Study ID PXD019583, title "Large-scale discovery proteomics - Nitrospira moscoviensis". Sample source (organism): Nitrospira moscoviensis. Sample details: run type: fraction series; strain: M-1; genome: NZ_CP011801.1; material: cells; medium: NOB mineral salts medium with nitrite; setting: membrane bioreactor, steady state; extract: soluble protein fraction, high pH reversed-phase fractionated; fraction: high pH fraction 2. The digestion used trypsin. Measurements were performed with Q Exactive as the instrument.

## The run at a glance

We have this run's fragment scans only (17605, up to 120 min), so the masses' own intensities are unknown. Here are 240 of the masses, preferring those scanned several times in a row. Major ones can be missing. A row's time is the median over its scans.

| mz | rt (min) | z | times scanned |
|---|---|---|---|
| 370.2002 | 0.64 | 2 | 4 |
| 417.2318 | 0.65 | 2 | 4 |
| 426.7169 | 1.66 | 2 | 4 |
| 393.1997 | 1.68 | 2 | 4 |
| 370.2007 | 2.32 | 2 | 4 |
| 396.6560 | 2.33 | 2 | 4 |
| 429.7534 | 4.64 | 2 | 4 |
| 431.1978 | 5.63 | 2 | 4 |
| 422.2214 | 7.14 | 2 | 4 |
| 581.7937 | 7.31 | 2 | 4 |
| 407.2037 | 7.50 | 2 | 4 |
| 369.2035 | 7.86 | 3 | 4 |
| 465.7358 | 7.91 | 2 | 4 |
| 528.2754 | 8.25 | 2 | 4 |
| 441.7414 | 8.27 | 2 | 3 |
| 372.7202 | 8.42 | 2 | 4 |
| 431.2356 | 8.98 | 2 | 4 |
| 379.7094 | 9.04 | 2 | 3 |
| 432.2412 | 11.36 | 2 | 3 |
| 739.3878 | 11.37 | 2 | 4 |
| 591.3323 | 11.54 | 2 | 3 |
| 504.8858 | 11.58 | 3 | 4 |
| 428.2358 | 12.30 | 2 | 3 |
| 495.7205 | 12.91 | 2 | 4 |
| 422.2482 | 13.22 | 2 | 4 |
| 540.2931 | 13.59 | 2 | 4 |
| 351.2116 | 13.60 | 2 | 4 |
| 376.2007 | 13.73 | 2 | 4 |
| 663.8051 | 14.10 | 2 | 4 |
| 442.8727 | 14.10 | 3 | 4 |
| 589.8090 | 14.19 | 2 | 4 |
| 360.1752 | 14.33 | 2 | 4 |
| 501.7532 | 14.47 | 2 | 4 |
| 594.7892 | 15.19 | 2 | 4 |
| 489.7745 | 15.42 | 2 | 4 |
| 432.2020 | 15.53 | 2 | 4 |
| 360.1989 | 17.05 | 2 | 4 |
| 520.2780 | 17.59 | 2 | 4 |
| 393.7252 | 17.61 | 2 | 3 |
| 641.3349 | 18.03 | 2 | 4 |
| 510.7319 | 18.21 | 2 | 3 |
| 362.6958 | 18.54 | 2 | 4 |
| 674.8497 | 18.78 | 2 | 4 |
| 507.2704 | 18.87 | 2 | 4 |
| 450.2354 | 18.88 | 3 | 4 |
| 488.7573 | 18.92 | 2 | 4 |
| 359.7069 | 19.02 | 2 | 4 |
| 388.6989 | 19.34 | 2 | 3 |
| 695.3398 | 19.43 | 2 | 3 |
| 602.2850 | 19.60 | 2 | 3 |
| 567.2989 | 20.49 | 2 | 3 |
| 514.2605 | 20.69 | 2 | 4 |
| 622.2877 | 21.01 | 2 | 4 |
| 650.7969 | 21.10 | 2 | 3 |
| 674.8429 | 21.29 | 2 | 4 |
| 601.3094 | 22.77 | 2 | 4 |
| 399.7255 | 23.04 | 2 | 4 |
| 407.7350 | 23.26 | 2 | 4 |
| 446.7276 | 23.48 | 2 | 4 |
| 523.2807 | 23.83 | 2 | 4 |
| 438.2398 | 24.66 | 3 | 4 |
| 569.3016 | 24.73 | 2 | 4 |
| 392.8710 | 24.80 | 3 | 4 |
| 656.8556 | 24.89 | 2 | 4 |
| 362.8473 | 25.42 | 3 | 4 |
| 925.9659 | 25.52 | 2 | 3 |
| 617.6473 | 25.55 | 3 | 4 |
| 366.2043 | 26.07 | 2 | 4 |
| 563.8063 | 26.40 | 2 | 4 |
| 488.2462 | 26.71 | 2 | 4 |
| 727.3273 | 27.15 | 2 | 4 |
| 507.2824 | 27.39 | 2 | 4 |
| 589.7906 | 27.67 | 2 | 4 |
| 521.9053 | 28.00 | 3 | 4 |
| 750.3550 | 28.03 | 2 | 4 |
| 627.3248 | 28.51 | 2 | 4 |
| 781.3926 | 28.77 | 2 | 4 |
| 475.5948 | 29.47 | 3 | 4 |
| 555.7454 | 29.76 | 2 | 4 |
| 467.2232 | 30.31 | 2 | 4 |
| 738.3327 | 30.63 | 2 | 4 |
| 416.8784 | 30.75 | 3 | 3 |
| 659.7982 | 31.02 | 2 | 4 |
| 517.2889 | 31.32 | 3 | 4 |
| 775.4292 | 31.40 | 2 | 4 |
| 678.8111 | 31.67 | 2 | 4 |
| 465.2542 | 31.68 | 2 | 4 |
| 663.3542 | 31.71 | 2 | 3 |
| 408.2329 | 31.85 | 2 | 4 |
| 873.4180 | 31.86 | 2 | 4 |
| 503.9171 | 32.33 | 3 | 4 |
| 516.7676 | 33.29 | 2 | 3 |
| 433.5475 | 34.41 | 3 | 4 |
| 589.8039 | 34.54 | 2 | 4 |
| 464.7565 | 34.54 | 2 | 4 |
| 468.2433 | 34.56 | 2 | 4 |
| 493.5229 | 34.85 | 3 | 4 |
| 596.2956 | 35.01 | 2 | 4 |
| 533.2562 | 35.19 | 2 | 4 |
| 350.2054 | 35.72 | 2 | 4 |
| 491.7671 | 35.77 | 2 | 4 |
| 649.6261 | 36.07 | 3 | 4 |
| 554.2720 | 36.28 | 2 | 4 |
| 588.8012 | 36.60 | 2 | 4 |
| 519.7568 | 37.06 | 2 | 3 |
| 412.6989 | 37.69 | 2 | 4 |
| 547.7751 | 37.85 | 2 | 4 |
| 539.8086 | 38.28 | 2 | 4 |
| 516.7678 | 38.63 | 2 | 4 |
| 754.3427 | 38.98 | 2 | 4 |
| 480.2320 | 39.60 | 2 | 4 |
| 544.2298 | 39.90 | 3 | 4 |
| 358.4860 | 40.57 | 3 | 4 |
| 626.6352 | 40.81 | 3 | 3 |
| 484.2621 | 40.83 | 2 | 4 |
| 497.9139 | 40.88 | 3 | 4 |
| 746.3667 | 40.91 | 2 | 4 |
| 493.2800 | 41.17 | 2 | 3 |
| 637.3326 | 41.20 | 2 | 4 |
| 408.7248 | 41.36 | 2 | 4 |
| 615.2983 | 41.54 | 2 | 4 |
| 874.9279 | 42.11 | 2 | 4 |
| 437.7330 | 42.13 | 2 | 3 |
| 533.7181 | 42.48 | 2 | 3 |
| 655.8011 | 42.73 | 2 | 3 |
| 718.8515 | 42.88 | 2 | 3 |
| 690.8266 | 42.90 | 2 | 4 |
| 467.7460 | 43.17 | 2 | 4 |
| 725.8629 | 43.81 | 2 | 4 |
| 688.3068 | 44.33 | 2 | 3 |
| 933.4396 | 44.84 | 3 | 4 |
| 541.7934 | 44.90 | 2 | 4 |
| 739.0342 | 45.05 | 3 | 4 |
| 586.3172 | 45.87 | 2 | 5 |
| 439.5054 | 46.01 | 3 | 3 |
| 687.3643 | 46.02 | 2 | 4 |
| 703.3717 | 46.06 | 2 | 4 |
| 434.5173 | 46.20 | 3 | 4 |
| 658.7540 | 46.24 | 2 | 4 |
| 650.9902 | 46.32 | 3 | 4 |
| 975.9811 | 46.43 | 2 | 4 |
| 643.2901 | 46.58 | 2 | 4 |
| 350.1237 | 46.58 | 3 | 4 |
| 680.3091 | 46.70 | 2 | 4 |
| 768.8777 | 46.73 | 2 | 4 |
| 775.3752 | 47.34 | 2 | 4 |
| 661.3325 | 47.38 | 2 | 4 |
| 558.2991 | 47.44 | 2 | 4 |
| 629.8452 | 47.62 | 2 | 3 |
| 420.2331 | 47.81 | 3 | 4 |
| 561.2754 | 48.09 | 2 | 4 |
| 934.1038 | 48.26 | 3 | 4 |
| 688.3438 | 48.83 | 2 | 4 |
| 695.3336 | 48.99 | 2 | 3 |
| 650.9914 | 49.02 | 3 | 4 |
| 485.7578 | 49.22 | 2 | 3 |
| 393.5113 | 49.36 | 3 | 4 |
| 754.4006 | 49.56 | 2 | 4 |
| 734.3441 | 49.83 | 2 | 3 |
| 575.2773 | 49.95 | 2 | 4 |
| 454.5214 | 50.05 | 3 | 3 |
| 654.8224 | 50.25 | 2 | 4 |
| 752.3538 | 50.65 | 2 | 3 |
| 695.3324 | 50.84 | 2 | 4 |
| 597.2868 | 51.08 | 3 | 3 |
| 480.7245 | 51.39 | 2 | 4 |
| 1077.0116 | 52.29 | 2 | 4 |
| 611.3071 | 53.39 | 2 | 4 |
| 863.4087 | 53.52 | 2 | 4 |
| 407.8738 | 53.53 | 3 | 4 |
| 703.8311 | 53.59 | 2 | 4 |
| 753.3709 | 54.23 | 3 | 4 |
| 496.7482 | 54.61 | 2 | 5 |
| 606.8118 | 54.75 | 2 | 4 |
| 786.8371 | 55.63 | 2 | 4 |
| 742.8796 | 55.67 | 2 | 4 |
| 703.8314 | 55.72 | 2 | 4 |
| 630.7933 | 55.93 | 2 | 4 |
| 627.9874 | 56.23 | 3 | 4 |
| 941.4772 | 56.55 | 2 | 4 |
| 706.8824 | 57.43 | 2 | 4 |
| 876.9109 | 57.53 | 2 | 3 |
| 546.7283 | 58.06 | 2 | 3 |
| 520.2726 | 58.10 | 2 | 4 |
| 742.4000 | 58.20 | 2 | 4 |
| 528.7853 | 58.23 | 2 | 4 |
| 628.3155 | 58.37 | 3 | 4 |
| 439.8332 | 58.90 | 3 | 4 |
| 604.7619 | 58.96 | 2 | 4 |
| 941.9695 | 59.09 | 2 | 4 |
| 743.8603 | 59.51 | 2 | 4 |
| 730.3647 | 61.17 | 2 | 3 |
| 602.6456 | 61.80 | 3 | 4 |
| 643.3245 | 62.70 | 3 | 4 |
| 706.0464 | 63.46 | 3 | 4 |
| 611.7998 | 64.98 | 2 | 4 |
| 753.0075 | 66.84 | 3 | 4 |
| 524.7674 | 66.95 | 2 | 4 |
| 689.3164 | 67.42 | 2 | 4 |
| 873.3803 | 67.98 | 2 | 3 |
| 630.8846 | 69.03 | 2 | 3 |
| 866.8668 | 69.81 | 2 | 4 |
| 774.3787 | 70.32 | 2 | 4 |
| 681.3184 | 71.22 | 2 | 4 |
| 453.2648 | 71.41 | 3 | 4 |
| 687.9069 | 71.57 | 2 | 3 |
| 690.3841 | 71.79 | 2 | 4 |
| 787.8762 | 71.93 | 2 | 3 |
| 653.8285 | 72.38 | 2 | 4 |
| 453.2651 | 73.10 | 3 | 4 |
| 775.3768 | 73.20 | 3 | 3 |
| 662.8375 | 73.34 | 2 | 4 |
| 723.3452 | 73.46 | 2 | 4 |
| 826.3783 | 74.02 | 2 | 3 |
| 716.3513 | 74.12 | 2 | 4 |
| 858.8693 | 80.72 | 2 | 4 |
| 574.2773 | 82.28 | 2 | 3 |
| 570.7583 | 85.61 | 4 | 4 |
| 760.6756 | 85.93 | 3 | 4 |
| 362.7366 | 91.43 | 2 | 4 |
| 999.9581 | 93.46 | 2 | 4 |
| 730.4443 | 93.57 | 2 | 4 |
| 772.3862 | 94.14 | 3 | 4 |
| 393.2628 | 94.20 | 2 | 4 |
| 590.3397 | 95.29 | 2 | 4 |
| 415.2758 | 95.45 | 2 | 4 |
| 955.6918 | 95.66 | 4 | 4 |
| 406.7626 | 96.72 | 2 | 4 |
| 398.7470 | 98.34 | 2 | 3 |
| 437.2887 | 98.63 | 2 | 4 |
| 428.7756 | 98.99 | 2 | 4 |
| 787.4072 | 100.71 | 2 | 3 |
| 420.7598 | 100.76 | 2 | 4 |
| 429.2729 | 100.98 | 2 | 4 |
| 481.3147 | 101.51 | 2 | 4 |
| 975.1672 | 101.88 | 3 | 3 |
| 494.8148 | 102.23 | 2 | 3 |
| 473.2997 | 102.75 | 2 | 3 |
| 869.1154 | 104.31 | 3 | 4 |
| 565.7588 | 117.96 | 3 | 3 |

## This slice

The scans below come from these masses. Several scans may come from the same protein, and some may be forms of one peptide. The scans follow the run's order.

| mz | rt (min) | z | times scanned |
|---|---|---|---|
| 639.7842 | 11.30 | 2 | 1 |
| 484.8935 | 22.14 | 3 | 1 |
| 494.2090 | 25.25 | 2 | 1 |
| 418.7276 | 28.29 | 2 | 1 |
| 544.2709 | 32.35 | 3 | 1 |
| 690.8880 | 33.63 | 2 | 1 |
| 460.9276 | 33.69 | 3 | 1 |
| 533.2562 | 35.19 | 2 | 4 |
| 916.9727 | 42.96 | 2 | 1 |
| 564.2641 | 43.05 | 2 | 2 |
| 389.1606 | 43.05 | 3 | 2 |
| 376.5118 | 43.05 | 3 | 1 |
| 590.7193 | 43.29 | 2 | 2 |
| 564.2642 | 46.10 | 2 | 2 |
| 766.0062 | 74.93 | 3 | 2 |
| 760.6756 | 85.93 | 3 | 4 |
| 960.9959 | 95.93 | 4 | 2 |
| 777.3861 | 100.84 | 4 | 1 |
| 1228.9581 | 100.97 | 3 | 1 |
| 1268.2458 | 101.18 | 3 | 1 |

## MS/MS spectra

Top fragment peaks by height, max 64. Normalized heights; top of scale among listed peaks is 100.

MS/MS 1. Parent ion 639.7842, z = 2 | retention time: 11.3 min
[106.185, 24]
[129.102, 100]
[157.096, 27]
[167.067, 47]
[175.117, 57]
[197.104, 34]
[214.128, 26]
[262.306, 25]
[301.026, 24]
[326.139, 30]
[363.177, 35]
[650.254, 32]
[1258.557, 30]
Putative peptide: GREMANQEMGR 90%
From: Translation initiation factor IF-3 (infC, A0A0K2G714)
Peak assignments:
y1 175.117
b2-NH3 197.104
b2 214.128
b3-NH3 326.139
y3 363.177

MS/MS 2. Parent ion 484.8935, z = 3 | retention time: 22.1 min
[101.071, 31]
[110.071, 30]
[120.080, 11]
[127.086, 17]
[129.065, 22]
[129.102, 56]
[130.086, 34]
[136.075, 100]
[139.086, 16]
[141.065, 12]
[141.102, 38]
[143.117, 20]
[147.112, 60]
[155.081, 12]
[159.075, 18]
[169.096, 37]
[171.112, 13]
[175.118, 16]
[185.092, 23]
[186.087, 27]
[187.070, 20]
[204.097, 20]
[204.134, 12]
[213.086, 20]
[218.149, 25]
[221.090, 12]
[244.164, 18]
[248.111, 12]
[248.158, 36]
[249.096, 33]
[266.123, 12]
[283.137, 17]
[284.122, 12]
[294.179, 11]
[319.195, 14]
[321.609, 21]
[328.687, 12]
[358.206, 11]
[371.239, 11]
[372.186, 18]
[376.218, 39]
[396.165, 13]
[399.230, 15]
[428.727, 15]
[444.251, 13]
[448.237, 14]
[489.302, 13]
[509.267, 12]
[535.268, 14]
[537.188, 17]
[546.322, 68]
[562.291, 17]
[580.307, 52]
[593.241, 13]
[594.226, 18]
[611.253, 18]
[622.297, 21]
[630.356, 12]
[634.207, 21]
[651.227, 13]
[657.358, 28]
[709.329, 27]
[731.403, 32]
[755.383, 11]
Putative peptide: YGSNDNAGQGLGTAK 99%
From: Alginate export domain-containing protein (NITMOv2_4425, A0A0K2GIM6)
Peak assignments:
imm(Q) 101.071
y1-H2O 129.102
y1-NH3 130.086
imm(Y) 136.075
y1 147.112
y2 218.149
b2 221.090
y3 319.195
y7-H2O++ 328.687
y4-H2O 358.206
y4 376.218
y5 489.302
b5 537.188
y6 546.322
b6-NH3 634.207
b6 651.227
y7-NH3 657.358
y8 731.403

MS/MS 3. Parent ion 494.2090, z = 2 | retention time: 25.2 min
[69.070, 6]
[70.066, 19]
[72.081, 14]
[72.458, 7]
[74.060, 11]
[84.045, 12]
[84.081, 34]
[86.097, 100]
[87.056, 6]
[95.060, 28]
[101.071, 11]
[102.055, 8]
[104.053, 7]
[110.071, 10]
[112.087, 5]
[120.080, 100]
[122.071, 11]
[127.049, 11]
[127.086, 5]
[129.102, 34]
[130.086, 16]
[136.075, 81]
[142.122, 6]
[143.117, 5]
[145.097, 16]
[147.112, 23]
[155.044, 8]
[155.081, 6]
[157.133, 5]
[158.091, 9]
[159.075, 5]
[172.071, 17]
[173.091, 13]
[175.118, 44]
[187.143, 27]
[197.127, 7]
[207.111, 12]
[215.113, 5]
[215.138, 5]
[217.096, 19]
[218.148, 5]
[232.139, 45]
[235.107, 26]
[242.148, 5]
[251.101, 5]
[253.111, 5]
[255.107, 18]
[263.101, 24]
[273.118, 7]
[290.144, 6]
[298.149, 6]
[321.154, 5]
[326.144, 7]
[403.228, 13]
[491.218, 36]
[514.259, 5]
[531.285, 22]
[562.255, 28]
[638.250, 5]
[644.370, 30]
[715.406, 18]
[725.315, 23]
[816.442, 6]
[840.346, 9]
Putative peptide: FDYASGDGR 99%
From: Alginate export domain-containing protein (NITMOv2_4425, A0A0K2GIM6)
Peak assignments:
imm(R-NH3) 112.087
imm(F) 120.080
imm(Y) 136.075
y1-NH3 158.091
y1 175.118
y2-NH3 215.113
y2 232.139
a2 235.107
b2 263.101
y6-NH3++ 273.118
y5 491.218
y6 562.255
y7 725.315
y8 840.346

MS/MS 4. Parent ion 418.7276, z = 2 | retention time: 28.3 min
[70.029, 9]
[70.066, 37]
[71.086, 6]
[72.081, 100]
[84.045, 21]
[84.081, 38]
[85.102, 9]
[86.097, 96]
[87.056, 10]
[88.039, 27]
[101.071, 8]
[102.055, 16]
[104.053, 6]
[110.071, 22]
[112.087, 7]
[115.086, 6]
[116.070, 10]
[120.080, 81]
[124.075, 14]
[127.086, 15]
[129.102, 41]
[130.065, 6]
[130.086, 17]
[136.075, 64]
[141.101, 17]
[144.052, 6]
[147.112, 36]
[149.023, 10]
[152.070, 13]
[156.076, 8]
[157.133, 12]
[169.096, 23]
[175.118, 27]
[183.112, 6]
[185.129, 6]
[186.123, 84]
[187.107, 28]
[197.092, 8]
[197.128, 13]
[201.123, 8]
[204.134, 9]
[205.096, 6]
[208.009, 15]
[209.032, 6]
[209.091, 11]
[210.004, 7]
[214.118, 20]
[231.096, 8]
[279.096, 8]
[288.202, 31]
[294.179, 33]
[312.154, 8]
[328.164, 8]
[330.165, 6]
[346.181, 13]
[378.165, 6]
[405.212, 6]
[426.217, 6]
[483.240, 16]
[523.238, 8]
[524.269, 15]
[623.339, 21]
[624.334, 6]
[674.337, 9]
Putative peptide: NVVTEFK 90%
From: Glycosyltransferase 2-like domain-containing protein (NITMOv2_3506, A0A0K2GG16)
Peak assignments:
imm(V) 72.081
imm(E-H2O) 84.045
imm(K-NH3) 84.081
a1 87.056
imm(E) 102.055
imm(F) 120.080
y1-H2O 129.102
y1-NH3 130.086
y1 147.112
a2 186.123
b2-NH3 197.092
b2 214.118
y2 294.179
int. VTE-H2O 312.154
int. VTE 330.165
int. TEF 378.165
y3-H2O 405.212
y4 524.269
y5 623.339

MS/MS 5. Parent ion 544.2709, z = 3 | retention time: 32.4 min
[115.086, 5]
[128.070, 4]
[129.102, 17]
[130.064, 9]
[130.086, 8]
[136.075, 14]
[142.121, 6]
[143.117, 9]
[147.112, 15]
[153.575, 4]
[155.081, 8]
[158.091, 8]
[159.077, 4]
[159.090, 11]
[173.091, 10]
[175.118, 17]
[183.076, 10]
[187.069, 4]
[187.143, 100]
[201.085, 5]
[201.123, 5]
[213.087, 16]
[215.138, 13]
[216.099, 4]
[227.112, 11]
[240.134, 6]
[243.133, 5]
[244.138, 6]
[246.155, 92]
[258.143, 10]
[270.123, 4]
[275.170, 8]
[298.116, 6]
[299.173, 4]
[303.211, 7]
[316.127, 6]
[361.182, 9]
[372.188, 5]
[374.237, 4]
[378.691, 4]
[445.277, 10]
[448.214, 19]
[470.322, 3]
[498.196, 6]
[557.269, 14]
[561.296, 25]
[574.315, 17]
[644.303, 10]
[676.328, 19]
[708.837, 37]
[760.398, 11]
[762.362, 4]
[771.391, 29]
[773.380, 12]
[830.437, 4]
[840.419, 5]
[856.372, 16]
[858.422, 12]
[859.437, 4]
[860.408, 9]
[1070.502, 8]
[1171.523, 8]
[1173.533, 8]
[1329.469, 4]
Putative peptide: TISRPTDSPDISDAR 99%
From: Nitroreductase domain-containing protein (NITMOv2_2442, A0A0K2GD22)
Peak assignments:
y1-NH3 158.091
int. DA-CO 159.077
y1 175.118
int. DA 187.069
a2 187.143
int. IS 201.123
int. PD 213.087
b2 215.138
y4-NH3++ 216.099
int. SR 244.138
y2 246.155
y3 361.182
y4 448.214
y5 561.296
y6 676.328
y13++ 708.837
b7 771.391
y7 773.380
a8 830.437
b8-H2O 840.419
b8 858.422
y8 860.408
b10 1070.502
y11 1173.533
Another precursor seems to contribute: EAEWEAVQK, 2+, precursor 545.26. Ions: y1 147.112, b2 201.085, y2 275.170, y3 374.237, y4 445.277, y5 574.315, y6 760.398

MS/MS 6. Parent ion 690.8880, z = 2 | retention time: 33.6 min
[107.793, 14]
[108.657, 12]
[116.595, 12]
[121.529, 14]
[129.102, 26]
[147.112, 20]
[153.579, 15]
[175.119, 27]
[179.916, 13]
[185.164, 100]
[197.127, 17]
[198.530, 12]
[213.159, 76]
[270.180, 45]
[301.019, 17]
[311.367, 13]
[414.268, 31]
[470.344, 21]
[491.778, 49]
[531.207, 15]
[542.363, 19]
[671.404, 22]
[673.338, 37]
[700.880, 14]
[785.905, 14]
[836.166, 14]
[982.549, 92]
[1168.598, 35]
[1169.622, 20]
Putative peptide: VLGEPVDEKGPIK 99%
From: ATP synthase subunit beta (atpD, A0A0K2G7Z8)
Peak assignments:
y1-H2O 129.102
y1 147.112
a2 185.164
int. PV 197.127
b2 213.159
b3 270.180
y4 414.268
y9++ 491.778
y5 542.363
y6 671.404
y9 982.549

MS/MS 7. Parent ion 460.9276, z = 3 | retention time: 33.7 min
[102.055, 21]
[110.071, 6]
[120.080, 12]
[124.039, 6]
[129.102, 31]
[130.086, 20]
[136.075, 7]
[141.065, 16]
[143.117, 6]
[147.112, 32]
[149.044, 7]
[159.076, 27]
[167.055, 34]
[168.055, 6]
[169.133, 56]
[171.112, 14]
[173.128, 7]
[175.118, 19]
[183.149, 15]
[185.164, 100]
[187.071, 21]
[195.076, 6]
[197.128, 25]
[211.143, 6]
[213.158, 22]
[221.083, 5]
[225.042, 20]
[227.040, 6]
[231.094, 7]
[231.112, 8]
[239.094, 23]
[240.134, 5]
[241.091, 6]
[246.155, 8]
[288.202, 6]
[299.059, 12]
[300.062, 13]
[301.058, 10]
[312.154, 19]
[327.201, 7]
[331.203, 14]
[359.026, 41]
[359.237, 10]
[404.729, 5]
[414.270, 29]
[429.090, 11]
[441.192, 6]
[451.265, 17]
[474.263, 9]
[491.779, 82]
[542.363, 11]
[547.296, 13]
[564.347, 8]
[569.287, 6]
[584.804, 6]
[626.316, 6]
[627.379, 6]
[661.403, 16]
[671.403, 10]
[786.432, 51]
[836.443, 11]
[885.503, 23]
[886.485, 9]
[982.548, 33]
The same neutral mass as scan 6, in a different charge state and at about the same time. The peaks in common include scan 6's b2, y1, y4, y5, y6, y9 and y9++.
Putative peptide: VLGEPVDEKGPIK 99%
From: ATP synthase subunit beta (atpD, A0A0K2G7Z8)
Peak assignments:
imm(E) 102.055
y1-H2O 129.102
y1-NH3 130.086
y1 147.112
a2 185.164
b2 213.158
int. PVD 312.154
y6-H2O++ 327.201
y4 414.270
int. EPVD 441.192
y9++ 491.779
y5 542.363
y10-H2O++ 547.296
int. PVDEK 569.287
y11++ 584.804
y6 671.403
y7 786.432
y8 885.503
y9 982.548

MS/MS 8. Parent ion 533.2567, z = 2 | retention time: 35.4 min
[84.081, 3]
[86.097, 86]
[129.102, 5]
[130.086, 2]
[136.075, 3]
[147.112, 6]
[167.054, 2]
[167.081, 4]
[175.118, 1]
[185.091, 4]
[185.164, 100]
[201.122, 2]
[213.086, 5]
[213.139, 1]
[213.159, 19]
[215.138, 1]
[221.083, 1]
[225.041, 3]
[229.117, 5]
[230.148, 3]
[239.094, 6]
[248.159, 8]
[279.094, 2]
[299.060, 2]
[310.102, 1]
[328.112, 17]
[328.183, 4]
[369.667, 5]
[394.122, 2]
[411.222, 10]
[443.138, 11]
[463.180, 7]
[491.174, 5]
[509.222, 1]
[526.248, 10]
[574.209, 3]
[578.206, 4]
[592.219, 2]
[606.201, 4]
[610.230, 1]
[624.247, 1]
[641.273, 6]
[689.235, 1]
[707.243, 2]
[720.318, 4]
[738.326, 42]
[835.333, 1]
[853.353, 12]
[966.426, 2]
Putative peptide: VIDPDDYTK 99%
From: ATP synthase subunit beta (atpD, A0A0K2G7Z8)
Peak assignments:
imm(K-NH3) 84.081
imm(L/I) 86.097
y1-H2O 129.102
y1-NH3 130.086
imm(Y) 136.075
y1 147.112
int. DP-CO 185.091
a2 185.164
int. ID-CO 201.122
int. DP 213.086
b2 213.159
int. ID 229.117
y2-H2O 230.148
y2 248.159
int. DY 279.094
int. DPD 328.112
b3 328.183
y6++ 369.667
int. DDY 394.122
y3 411.222
int. DPDD 443.138
int. PDDY 491.174
y4-NH3 509.222
y4 526.248
int. PDDYT 592.219
y5-NH3 624.247
y5 641.273
y6-H2O 720.318
y6 738.326
y7 853.353

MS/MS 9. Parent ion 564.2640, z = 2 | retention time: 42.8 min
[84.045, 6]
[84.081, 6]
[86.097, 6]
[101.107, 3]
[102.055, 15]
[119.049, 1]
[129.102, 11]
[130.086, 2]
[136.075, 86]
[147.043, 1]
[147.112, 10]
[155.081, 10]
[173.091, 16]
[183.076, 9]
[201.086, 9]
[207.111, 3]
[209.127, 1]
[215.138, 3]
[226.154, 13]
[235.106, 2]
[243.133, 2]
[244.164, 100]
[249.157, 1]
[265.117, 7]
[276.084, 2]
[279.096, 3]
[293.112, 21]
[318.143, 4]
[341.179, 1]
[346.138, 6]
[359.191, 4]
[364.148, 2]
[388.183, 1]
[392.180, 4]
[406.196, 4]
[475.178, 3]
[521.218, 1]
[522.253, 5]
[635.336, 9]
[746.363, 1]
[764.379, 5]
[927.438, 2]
Putative peptide: EAYELYDPK 99%
From: Alginate export domain-containing protein (NITMOv2_4425, A0A0K2GIM6)
Peak assignments:
imm(E-H2O) 84.045
imm(K-NH3) 84.081
imm(L/I) 86.097
imm(K) 101.107
a1 102.055
y1-H2O 129.102
y1-NH3 130.086
imm(Y) 136.075
y1 147.112
a2 173.091
b2-H2O 183.076
b2 201.086
int. AY-CO 207.111
int. EL-CO 215.138
y2-H2O 226.154
int. AY 235.106
int. EL 243.133
y2 244.164
int. YE-CO 265.117
int. YD 279.096
int. YE 293.112
y3-H2O 341.179
b3-H2O 346.138
y3 359.191
b3 364.148
int. YEL-H2O 388.183
int. LYD 392.180
int. YEL 406.196
b4-H2O 475.178
int. ELYD 521.218
y4 522.253
y5 635.336
y6-H2O 746.363
y6 764.379
y7 927.438

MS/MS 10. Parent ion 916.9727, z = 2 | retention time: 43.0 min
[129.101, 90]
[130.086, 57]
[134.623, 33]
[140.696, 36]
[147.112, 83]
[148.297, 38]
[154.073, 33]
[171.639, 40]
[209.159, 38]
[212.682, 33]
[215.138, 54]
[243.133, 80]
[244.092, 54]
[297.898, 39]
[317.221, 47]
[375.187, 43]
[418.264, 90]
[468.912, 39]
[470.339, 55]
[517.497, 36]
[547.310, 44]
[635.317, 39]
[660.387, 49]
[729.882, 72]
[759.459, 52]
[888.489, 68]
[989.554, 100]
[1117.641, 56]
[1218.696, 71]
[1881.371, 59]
Putative peptide: LEDQETKTEVLETGIK 99%
From: ATP synthase subunit beta (atpD, A0A0K2G7Z8)
Peak assignments:
y1-H2O 129.101
y1-NH3 130.086
y1 147.112
a2 215.138
b2 243.133
int. DQ 244.092
y3 317.221
y4 418.264
y5 547.310
b11-NH3++ 635.317
y6 660.387
y13-NH3++ 729.882
y7 759.459
y8 888.489
y9 989.554
y10 1117.641
y11 1218.696

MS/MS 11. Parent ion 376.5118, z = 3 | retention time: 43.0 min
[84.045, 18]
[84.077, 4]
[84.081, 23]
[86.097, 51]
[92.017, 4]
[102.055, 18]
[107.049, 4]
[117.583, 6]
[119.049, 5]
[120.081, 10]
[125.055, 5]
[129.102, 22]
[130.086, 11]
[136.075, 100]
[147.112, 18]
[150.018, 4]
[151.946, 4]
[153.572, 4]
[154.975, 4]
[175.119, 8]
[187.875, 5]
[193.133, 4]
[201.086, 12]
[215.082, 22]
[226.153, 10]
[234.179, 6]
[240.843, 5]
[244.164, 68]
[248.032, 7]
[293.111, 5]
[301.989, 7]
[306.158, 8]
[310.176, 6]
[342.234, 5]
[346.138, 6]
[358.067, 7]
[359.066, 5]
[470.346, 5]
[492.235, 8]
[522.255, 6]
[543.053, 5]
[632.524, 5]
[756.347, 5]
Same neutral mass as scan 9, at another charge and at about the same time. The peaks in common include scan 9's b2, y1, y2 and y4.
Putative peptide: EAYELYDPK 95%
From: Alginate export domain-containing protein (NITMOv2_4425, A0A0K2GIM6)
Peak assignments:
imm(E-H2O) 84.045
imm(K-NH3) 84.081
imm(L/I) 86.097
a1 102.055
y1-H2O 129.102
y1-NH3 130.086
imm(Y) 136.075
y1 147.112
b2 201.086
y2-H2O 226.153
y2 244.164
int. YE 293.111
b3-H2O 346.138
y4 522.255

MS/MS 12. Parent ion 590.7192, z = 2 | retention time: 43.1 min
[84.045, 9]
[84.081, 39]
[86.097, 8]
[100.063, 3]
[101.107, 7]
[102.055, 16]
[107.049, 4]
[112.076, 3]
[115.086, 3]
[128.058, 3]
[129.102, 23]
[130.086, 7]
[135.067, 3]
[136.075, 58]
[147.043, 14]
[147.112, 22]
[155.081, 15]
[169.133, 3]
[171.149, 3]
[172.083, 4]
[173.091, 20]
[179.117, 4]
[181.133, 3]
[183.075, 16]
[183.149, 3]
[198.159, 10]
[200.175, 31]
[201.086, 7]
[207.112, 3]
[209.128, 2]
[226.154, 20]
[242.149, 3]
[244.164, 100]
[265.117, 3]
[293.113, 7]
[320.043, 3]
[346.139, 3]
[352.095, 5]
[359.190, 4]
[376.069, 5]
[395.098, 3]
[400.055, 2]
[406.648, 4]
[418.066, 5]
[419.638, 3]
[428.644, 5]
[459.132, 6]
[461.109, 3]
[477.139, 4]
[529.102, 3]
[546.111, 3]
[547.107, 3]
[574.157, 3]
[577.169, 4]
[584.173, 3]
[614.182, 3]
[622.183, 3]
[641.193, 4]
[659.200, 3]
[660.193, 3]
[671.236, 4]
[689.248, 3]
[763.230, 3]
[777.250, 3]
Against scan 11, this peptide measures about 52.91 Da heavier. Shared peaks include scan 11's b2, y1 and y2.
Putative peptide: EAYELYDPK + an iron(III) ion in place of three protons (+52.911 Da) (site open) 90%
From: Alginate export domain-containing protein (NITMOv2_4425, A0A0K2GIM6)
Peak assignments:
imm(E-H2O) 84.045
imm(K-NH3) 84.081
imm(L/I) 86.097
imm(K) 101.107
a1 102.055
y1-H2O 129.102
y1-NH3 130.086
imm(Y) 136.075
y1 147.112
a2 173.091
b2-H2O 183.075
b2 201.086
y2-H2O 226.154
y2 244.164
b3-H2O 346.139
y3 359.190

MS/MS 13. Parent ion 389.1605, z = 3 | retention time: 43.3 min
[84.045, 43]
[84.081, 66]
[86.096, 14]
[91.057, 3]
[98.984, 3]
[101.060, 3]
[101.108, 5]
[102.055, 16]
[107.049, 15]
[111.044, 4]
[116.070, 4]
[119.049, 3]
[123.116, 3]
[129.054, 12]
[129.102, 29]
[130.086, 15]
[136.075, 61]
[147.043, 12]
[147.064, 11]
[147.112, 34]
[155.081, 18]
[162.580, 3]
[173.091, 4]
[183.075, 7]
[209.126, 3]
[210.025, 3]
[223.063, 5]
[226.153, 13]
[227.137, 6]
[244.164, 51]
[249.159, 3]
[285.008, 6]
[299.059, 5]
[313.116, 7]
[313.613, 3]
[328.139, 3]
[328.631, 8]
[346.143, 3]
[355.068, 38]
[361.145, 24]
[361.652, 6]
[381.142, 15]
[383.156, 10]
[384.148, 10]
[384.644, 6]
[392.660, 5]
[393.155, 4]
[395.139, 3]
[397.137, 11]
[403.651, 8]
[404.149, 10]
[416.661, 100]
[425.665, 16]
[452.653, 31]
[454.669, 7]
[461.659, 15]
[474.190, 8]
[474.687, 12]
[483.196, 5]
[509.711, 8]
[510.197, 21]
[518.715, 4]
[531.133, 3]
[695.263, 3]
Putative peptide: EAYELYDPK with a calcium ion in place of two protons (+37.947 Da) (unlocalised) 90%
From: Alginate export domain-containing protein (NITMOv2_4425, A0A0K2GIM6)
Peak assignments:
imm(E-H2O) 84.045
imm(K-NH3) 84.081
imm(L/I) 86.096
imm(K) 101.108
a1 102.055
y1-H2O 129.102
y1-NH3 130.086
imm(Y) 136.075
y1 147.112
a2 173.091
b2-H2O 183.075
y2-H2O 226.153
y2-NH3 227.137
y2 244.164
y8+++ 346.143
parent-H2O+++ 383.156
y6-H2O++ 392.660
y6-NH3++ 393.155
y7-H2O++ 474.190
y7-NH3++ 474.687
y7++ 483.196
y8-H2O++ 509.711
y8-NH3++ 510.197
y8++ 518.715
b4 531.133

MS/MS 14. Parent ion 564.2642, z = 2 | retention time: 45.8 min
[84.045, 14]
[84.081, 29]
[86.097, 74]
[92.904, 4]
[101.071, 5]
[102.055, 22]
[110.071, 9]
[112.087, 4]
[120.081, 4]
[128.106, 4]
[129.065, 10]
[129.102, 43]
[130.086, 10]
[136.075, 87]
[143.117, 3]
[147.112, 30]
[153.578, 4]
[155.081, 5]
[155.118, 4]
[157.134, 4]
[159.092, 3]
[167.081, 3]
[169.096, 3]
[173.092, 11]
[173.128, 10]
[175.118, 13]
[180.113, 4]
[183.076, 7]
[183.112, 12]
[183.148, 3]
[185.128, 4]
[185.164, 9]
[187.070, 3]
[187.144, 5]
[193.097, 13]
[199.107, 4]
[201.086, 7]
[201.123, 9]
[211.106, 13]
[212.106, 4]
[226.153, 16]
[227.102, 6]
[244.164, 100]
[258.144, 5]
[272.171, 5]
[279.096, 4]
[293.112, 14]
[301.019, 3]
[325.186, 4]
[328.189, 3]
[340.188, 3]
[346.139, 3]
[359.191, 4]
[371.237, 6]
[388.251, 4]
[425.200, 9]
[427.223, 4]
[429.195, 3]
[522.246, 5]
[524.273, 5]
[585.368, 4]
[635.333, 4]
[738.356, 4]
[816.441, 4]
The same neutral mass as scan 11, at another charge, but 3 min later. The peaks in common include scan 11's b2, y1 and y2.
Putative peptide: EAYELYDPK 99%
From: Alginate export domain-containing protein (NITMOv2_4425, A0A0K2GIM6)
Peak assignments:
imm(E-H2O) 84.045
imm(K-NH3) 84.081
imm(L/I) 86.097
a1 102.055
y1-H2O 129.102
y1-NH3 130.086
imm(Y) 136.075
y1 147.112
a2 173.092
b2-H2O 183.076
b2 201.086
y2-H2O 226.153
y2 244.164
int. YD 279.096
int. YE 293.112
b3-H2O 346.139
y3 359.191
y5 635.333

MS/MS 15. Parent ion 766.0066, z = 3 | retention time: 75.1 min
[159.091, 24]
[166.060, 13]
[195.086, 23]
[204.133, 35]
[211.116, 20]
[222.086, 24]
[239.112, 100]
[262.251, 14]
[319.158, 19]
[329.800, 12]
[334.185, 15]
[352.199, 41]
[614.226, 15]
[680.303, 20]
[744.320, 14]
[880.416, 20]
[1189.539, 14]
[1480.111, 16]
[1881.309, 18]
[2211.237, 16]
Putative peptide: THIGQEVDFTWTHM[Oxidation]FMDGK 65%; THIGQEVDFTWTHMFM[Oxidation]DGK 25%
From: Alginate export domain-containing protein (NITMOv2_4425, A0A0K2GIM6)
Peak assignments (first sequence):
imm(W) 159.091
y2 204.133
a2 211.116
b2 239.112
y3 319.158
b3-H2O 334.185
b3 352.199
y6-CH4SO 680.303
y6 744.320
b8 880.416

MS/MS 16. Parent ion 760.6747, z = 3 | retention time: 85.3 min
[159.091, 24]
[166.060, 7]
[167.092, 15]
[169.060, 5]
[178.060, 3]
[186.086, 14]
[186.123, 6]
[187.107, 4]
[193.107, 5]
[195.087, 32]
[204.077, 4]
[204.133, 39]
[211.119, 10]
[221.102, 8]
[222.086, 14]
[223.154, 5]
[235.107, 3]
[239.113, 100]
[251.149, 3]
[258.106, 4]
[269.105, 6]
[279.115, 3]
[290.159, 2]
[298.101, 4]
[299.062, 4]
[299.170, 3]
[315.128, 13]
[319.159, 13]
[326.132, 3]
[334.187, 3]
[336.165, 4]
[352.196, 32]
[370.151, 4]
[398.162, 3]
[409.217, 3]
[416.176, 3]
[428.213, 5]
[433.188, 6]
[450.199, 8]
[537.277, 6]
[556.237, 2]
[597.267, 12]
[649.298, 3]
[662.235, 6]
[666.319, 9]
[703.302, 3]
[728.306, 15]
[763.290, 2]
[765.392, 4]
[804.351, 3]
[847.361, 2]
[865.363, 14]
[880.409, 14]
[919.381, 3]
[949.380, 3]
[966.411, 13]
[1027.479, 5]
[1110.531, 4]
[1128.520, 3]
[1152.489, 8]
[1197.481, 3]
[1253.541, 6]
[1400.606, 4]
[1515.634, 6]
Putative peptide: THIGQEVDFTWTHMFMDGK 99%
From: Alginate export domain-containing protein (NITMOv2_4425, A0A0K2GIM6)
Peak assignments:
imm(W) 159.091
int. GQ 186.086
y2-H2O 186.123
y2-NH3 187.107
y2 204.133
a2 211.119
b2-H2O 221.102
int. HI-CO 223.154
b2 239.113
int. HI 251.149
int. QE 258.106
int. HM 269.105
int. MF 279.115
int. IGQ 299.170
int. GQE 315.128
y3 319.159
b3-H2O 334.187
b3 352.196
int. THM 370.151
b4 409.217
int. HMF 416.176
int. IGQE 428.213
y7++ 433.188
y4 450.199
b5 537.277
y5 597.267
b6 666.319
y6 728.306
b7 765.392
y7-H2O 847.361
y7 865.363
b8 880.409
y8-NH3 949.380
y8 966.411
b9 1027.479
b10 1128.520
y9 1152.489
y10 1253.541
y11 1400.606
y12 1515.634

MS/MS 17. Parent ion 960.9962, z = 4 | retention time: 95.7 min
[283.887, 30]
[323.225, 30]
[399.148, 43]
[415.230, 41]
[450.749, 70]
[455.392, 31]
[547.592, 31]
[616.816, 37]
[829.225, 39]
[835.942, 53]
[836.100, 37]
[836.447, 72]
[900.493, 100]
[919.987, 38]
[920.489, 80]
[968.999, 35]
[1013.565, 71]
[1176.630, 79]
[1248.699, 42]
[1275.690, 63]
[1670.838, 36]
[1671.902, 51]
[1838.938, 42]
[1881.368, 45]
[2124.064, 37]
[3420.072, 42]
Putative peptide: RGSITSVQAIYVPADDLTDPAPATAFAHLDATTVLSR 60%
From: ATP synthase subunit beta (atpD, A0A0K2G7Z8), if the peptide is right
Peak assignments:
int. PADD 399.148
b8++ 415.230
b9++ 450.749
y16++ 835.942
y16++ M+1 836.447
b9 900.493
y18++ 919.987
y18++ M+1 920.489
y19-NH3++ 968.999
b10 1013.565
b11 1176.630
b12 1275.690
y18 1838.938

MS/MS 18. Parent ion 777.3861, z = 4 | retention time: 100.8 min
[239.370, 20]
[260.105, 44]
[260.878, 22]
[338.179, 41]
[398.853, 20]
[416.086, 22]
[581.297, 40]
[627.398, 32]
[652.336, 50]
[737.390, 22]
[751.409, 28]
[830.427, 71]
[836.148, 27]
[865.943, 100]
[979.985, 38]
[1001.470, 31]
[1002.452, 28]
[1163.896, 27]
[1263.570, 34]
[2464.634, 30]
Putative peptide: SHLWGGVTYFDIAGERPGEFIAQTLADR 90%
From: Lipoprotein (NITMOv2_0584, A0A0K2G7W4)
Peak assignments:
b3 338.179
y13++ 737.390
y15++ 830.427
y16++ 865.943
y18++ 979.985
b9 1001.470
b11 1263.570

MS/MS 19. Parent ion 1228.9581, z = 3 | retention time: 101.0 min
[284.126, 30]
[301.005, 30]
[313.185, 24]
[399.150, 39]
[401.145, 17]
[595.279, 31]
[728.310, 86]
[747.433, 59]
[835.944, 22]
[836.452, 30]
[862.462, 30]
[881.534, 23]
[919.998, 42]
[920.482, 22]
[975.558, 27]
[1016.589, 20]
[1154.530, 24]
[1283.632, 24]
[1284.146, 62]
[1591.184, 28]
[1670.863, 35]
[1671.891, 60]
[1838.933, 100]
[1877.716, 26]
Putative peptide: GSITSVQAIYVPADDLTDPAPATAFAHLDATTVLSR 60%
From: ATP synthase subunit beta (atpD, A0A0K2G7Z8), if the peptide is right
Peak assignments:
int. PAD 284.126
int. QAI 313.185
int. PADD 399.150
y7 747.433
y16++ 835.944
y16++ M+1 836.452
y8 862.462
y18++ 919.998
y9 975.558
y25++ 1283.632
y16 1670.863

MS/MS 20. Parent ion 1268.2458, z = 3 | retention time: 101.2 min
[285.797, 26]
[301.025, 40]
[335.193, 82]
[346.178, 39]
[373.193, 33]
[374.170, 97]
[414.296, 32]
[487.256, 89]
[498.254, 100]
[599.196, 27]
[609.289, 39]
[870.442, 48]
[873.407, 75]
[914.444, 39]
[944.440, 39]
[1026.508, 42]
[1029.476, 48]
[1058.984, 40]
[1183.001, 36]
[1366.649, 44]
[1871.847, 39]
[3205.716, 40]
Putative peptide: [Gln->pyro-Glu]-QYVIFGNHSLFGHFDWANTGYSHDGVMLQYSTK 90%
From: Alginate export domain-containing protein (NITMOv2_4425, A0A0K2GIM6)
Peak assignments:
y3 335.193
a3 346.178
b3 374.170
b4 487.256
y4 498.254
y5-NH3 609.289
y7 870.442
b15++ 873.407
b9 1029.476
b18++ 1058.984
y17 1871.847

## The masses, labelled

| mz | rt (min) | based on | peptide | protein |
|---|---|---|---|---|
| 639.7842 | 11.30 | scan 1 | GREMANQEMGR | infC |
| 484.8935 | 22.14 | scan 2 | YGSNDNAGQGLGTAK | Alginate export domain-containing protein (A0A0K2GIM6) |
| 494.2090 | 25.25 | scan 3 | FDYASGDGR | Alginate export domain-containing protein (A0A0K2GIM6) |
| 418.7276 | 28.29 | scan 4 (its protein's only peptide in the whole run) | NVVTEFK | Glycosyltransferase 2-like domain-containing protein (A0A0K2GG16) (rests on one peptide) |
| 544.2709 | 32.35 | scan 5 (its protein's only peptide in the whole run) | TISRPTDSPDISDAR | Nitroreductase domain-containing protein (A0A0K2GD22) (rests on one peptide) |
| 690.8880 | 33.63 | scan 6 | VLGEPVDEKGPIK | atpD |
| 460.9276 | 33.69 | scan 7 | VLGEPVDEKGPIK | atpD |
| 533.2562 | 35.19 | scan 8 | VIDPDDYTK | atpD |
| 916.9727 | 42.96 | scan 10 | LEDQETKTEVLETGIK | atpD |
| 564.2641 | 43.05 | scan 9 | EAYELYDPK | Alginate export domain-containing protein (A0A0K2GIM6) |
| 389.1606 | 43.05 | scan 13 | EAYELYDPK with a calcium ion in place of two protons (+37.947 Da) (unlocalised) | Alginate export domain-containing protein (A0A0K2GIM6) |
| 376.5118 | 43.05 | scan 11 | EAYELYDPK | Alginate export domain-containing protein (A0A0K2GIM6) |
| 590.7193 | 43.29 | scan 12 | EAYELYDPK with an iron(III) ion in place of three protons (+52.911 Da); the site is not settled | Alginate export domain-containing protein (A0A0K2GIM6) |
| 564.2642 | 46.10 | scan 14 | EAYELYDPK | Alginate export domain-containing protein (A0A0K2GIM6) |
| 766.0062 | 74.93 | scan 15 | THIGQEVDFTWTHM[Oxidation]FMDGK (site uncertain) | Alginate export domain-containing protein (A0A0K2GIM6) |
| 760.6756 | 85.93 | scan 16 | THIGQEVDFTWTHMFMDGK | Alginate export domain-containing protein (A0A0K2GIM6) |
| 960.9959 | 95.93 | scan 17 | RGSITSVQAIYVPADDLTDPAPATAFAHLDATTVLSR (uncertain) | atpD, if the peptide is right |
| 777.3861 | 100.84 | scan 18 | SHLWGGVTYFDIAGERPGEFIAQTLADR | Lipoprotein (A0A0K2G7W4) |
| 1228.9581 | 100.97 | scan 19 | GSITSVQAIYVPADDLTDPAPATAFAHLDATTVLSR (uncertain) | atpD, if the peptide is right |
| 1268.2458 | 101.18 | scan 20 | [Gln->pyro-Glu]-QYVIFGNHSLFGHFDWANTGYSHDGVMLQYSTK | Alginate export domain-containing protein (A0A0K2GIM6) |

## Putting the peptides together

- Scans 2, 3, 9, 11, 12, 13, 14, 15, 16 and 20: 5 peptides of Alginate export domain-containing protein (NITMOv2_4425, A0A0K2GIM6). These scans cover residues 59-67, 220-252, 323-337, 414-422 and 513-531 of its 568 residues.
- Scans 6, 7, 8 and 10: 3 peptides of ATP synthase subunit beta (atpD, A0A0K2G7Z8). These scans cover residues 99-111, 125-140 and 207-215 of its 480 residues. Scans 17 and 19 may belong here too.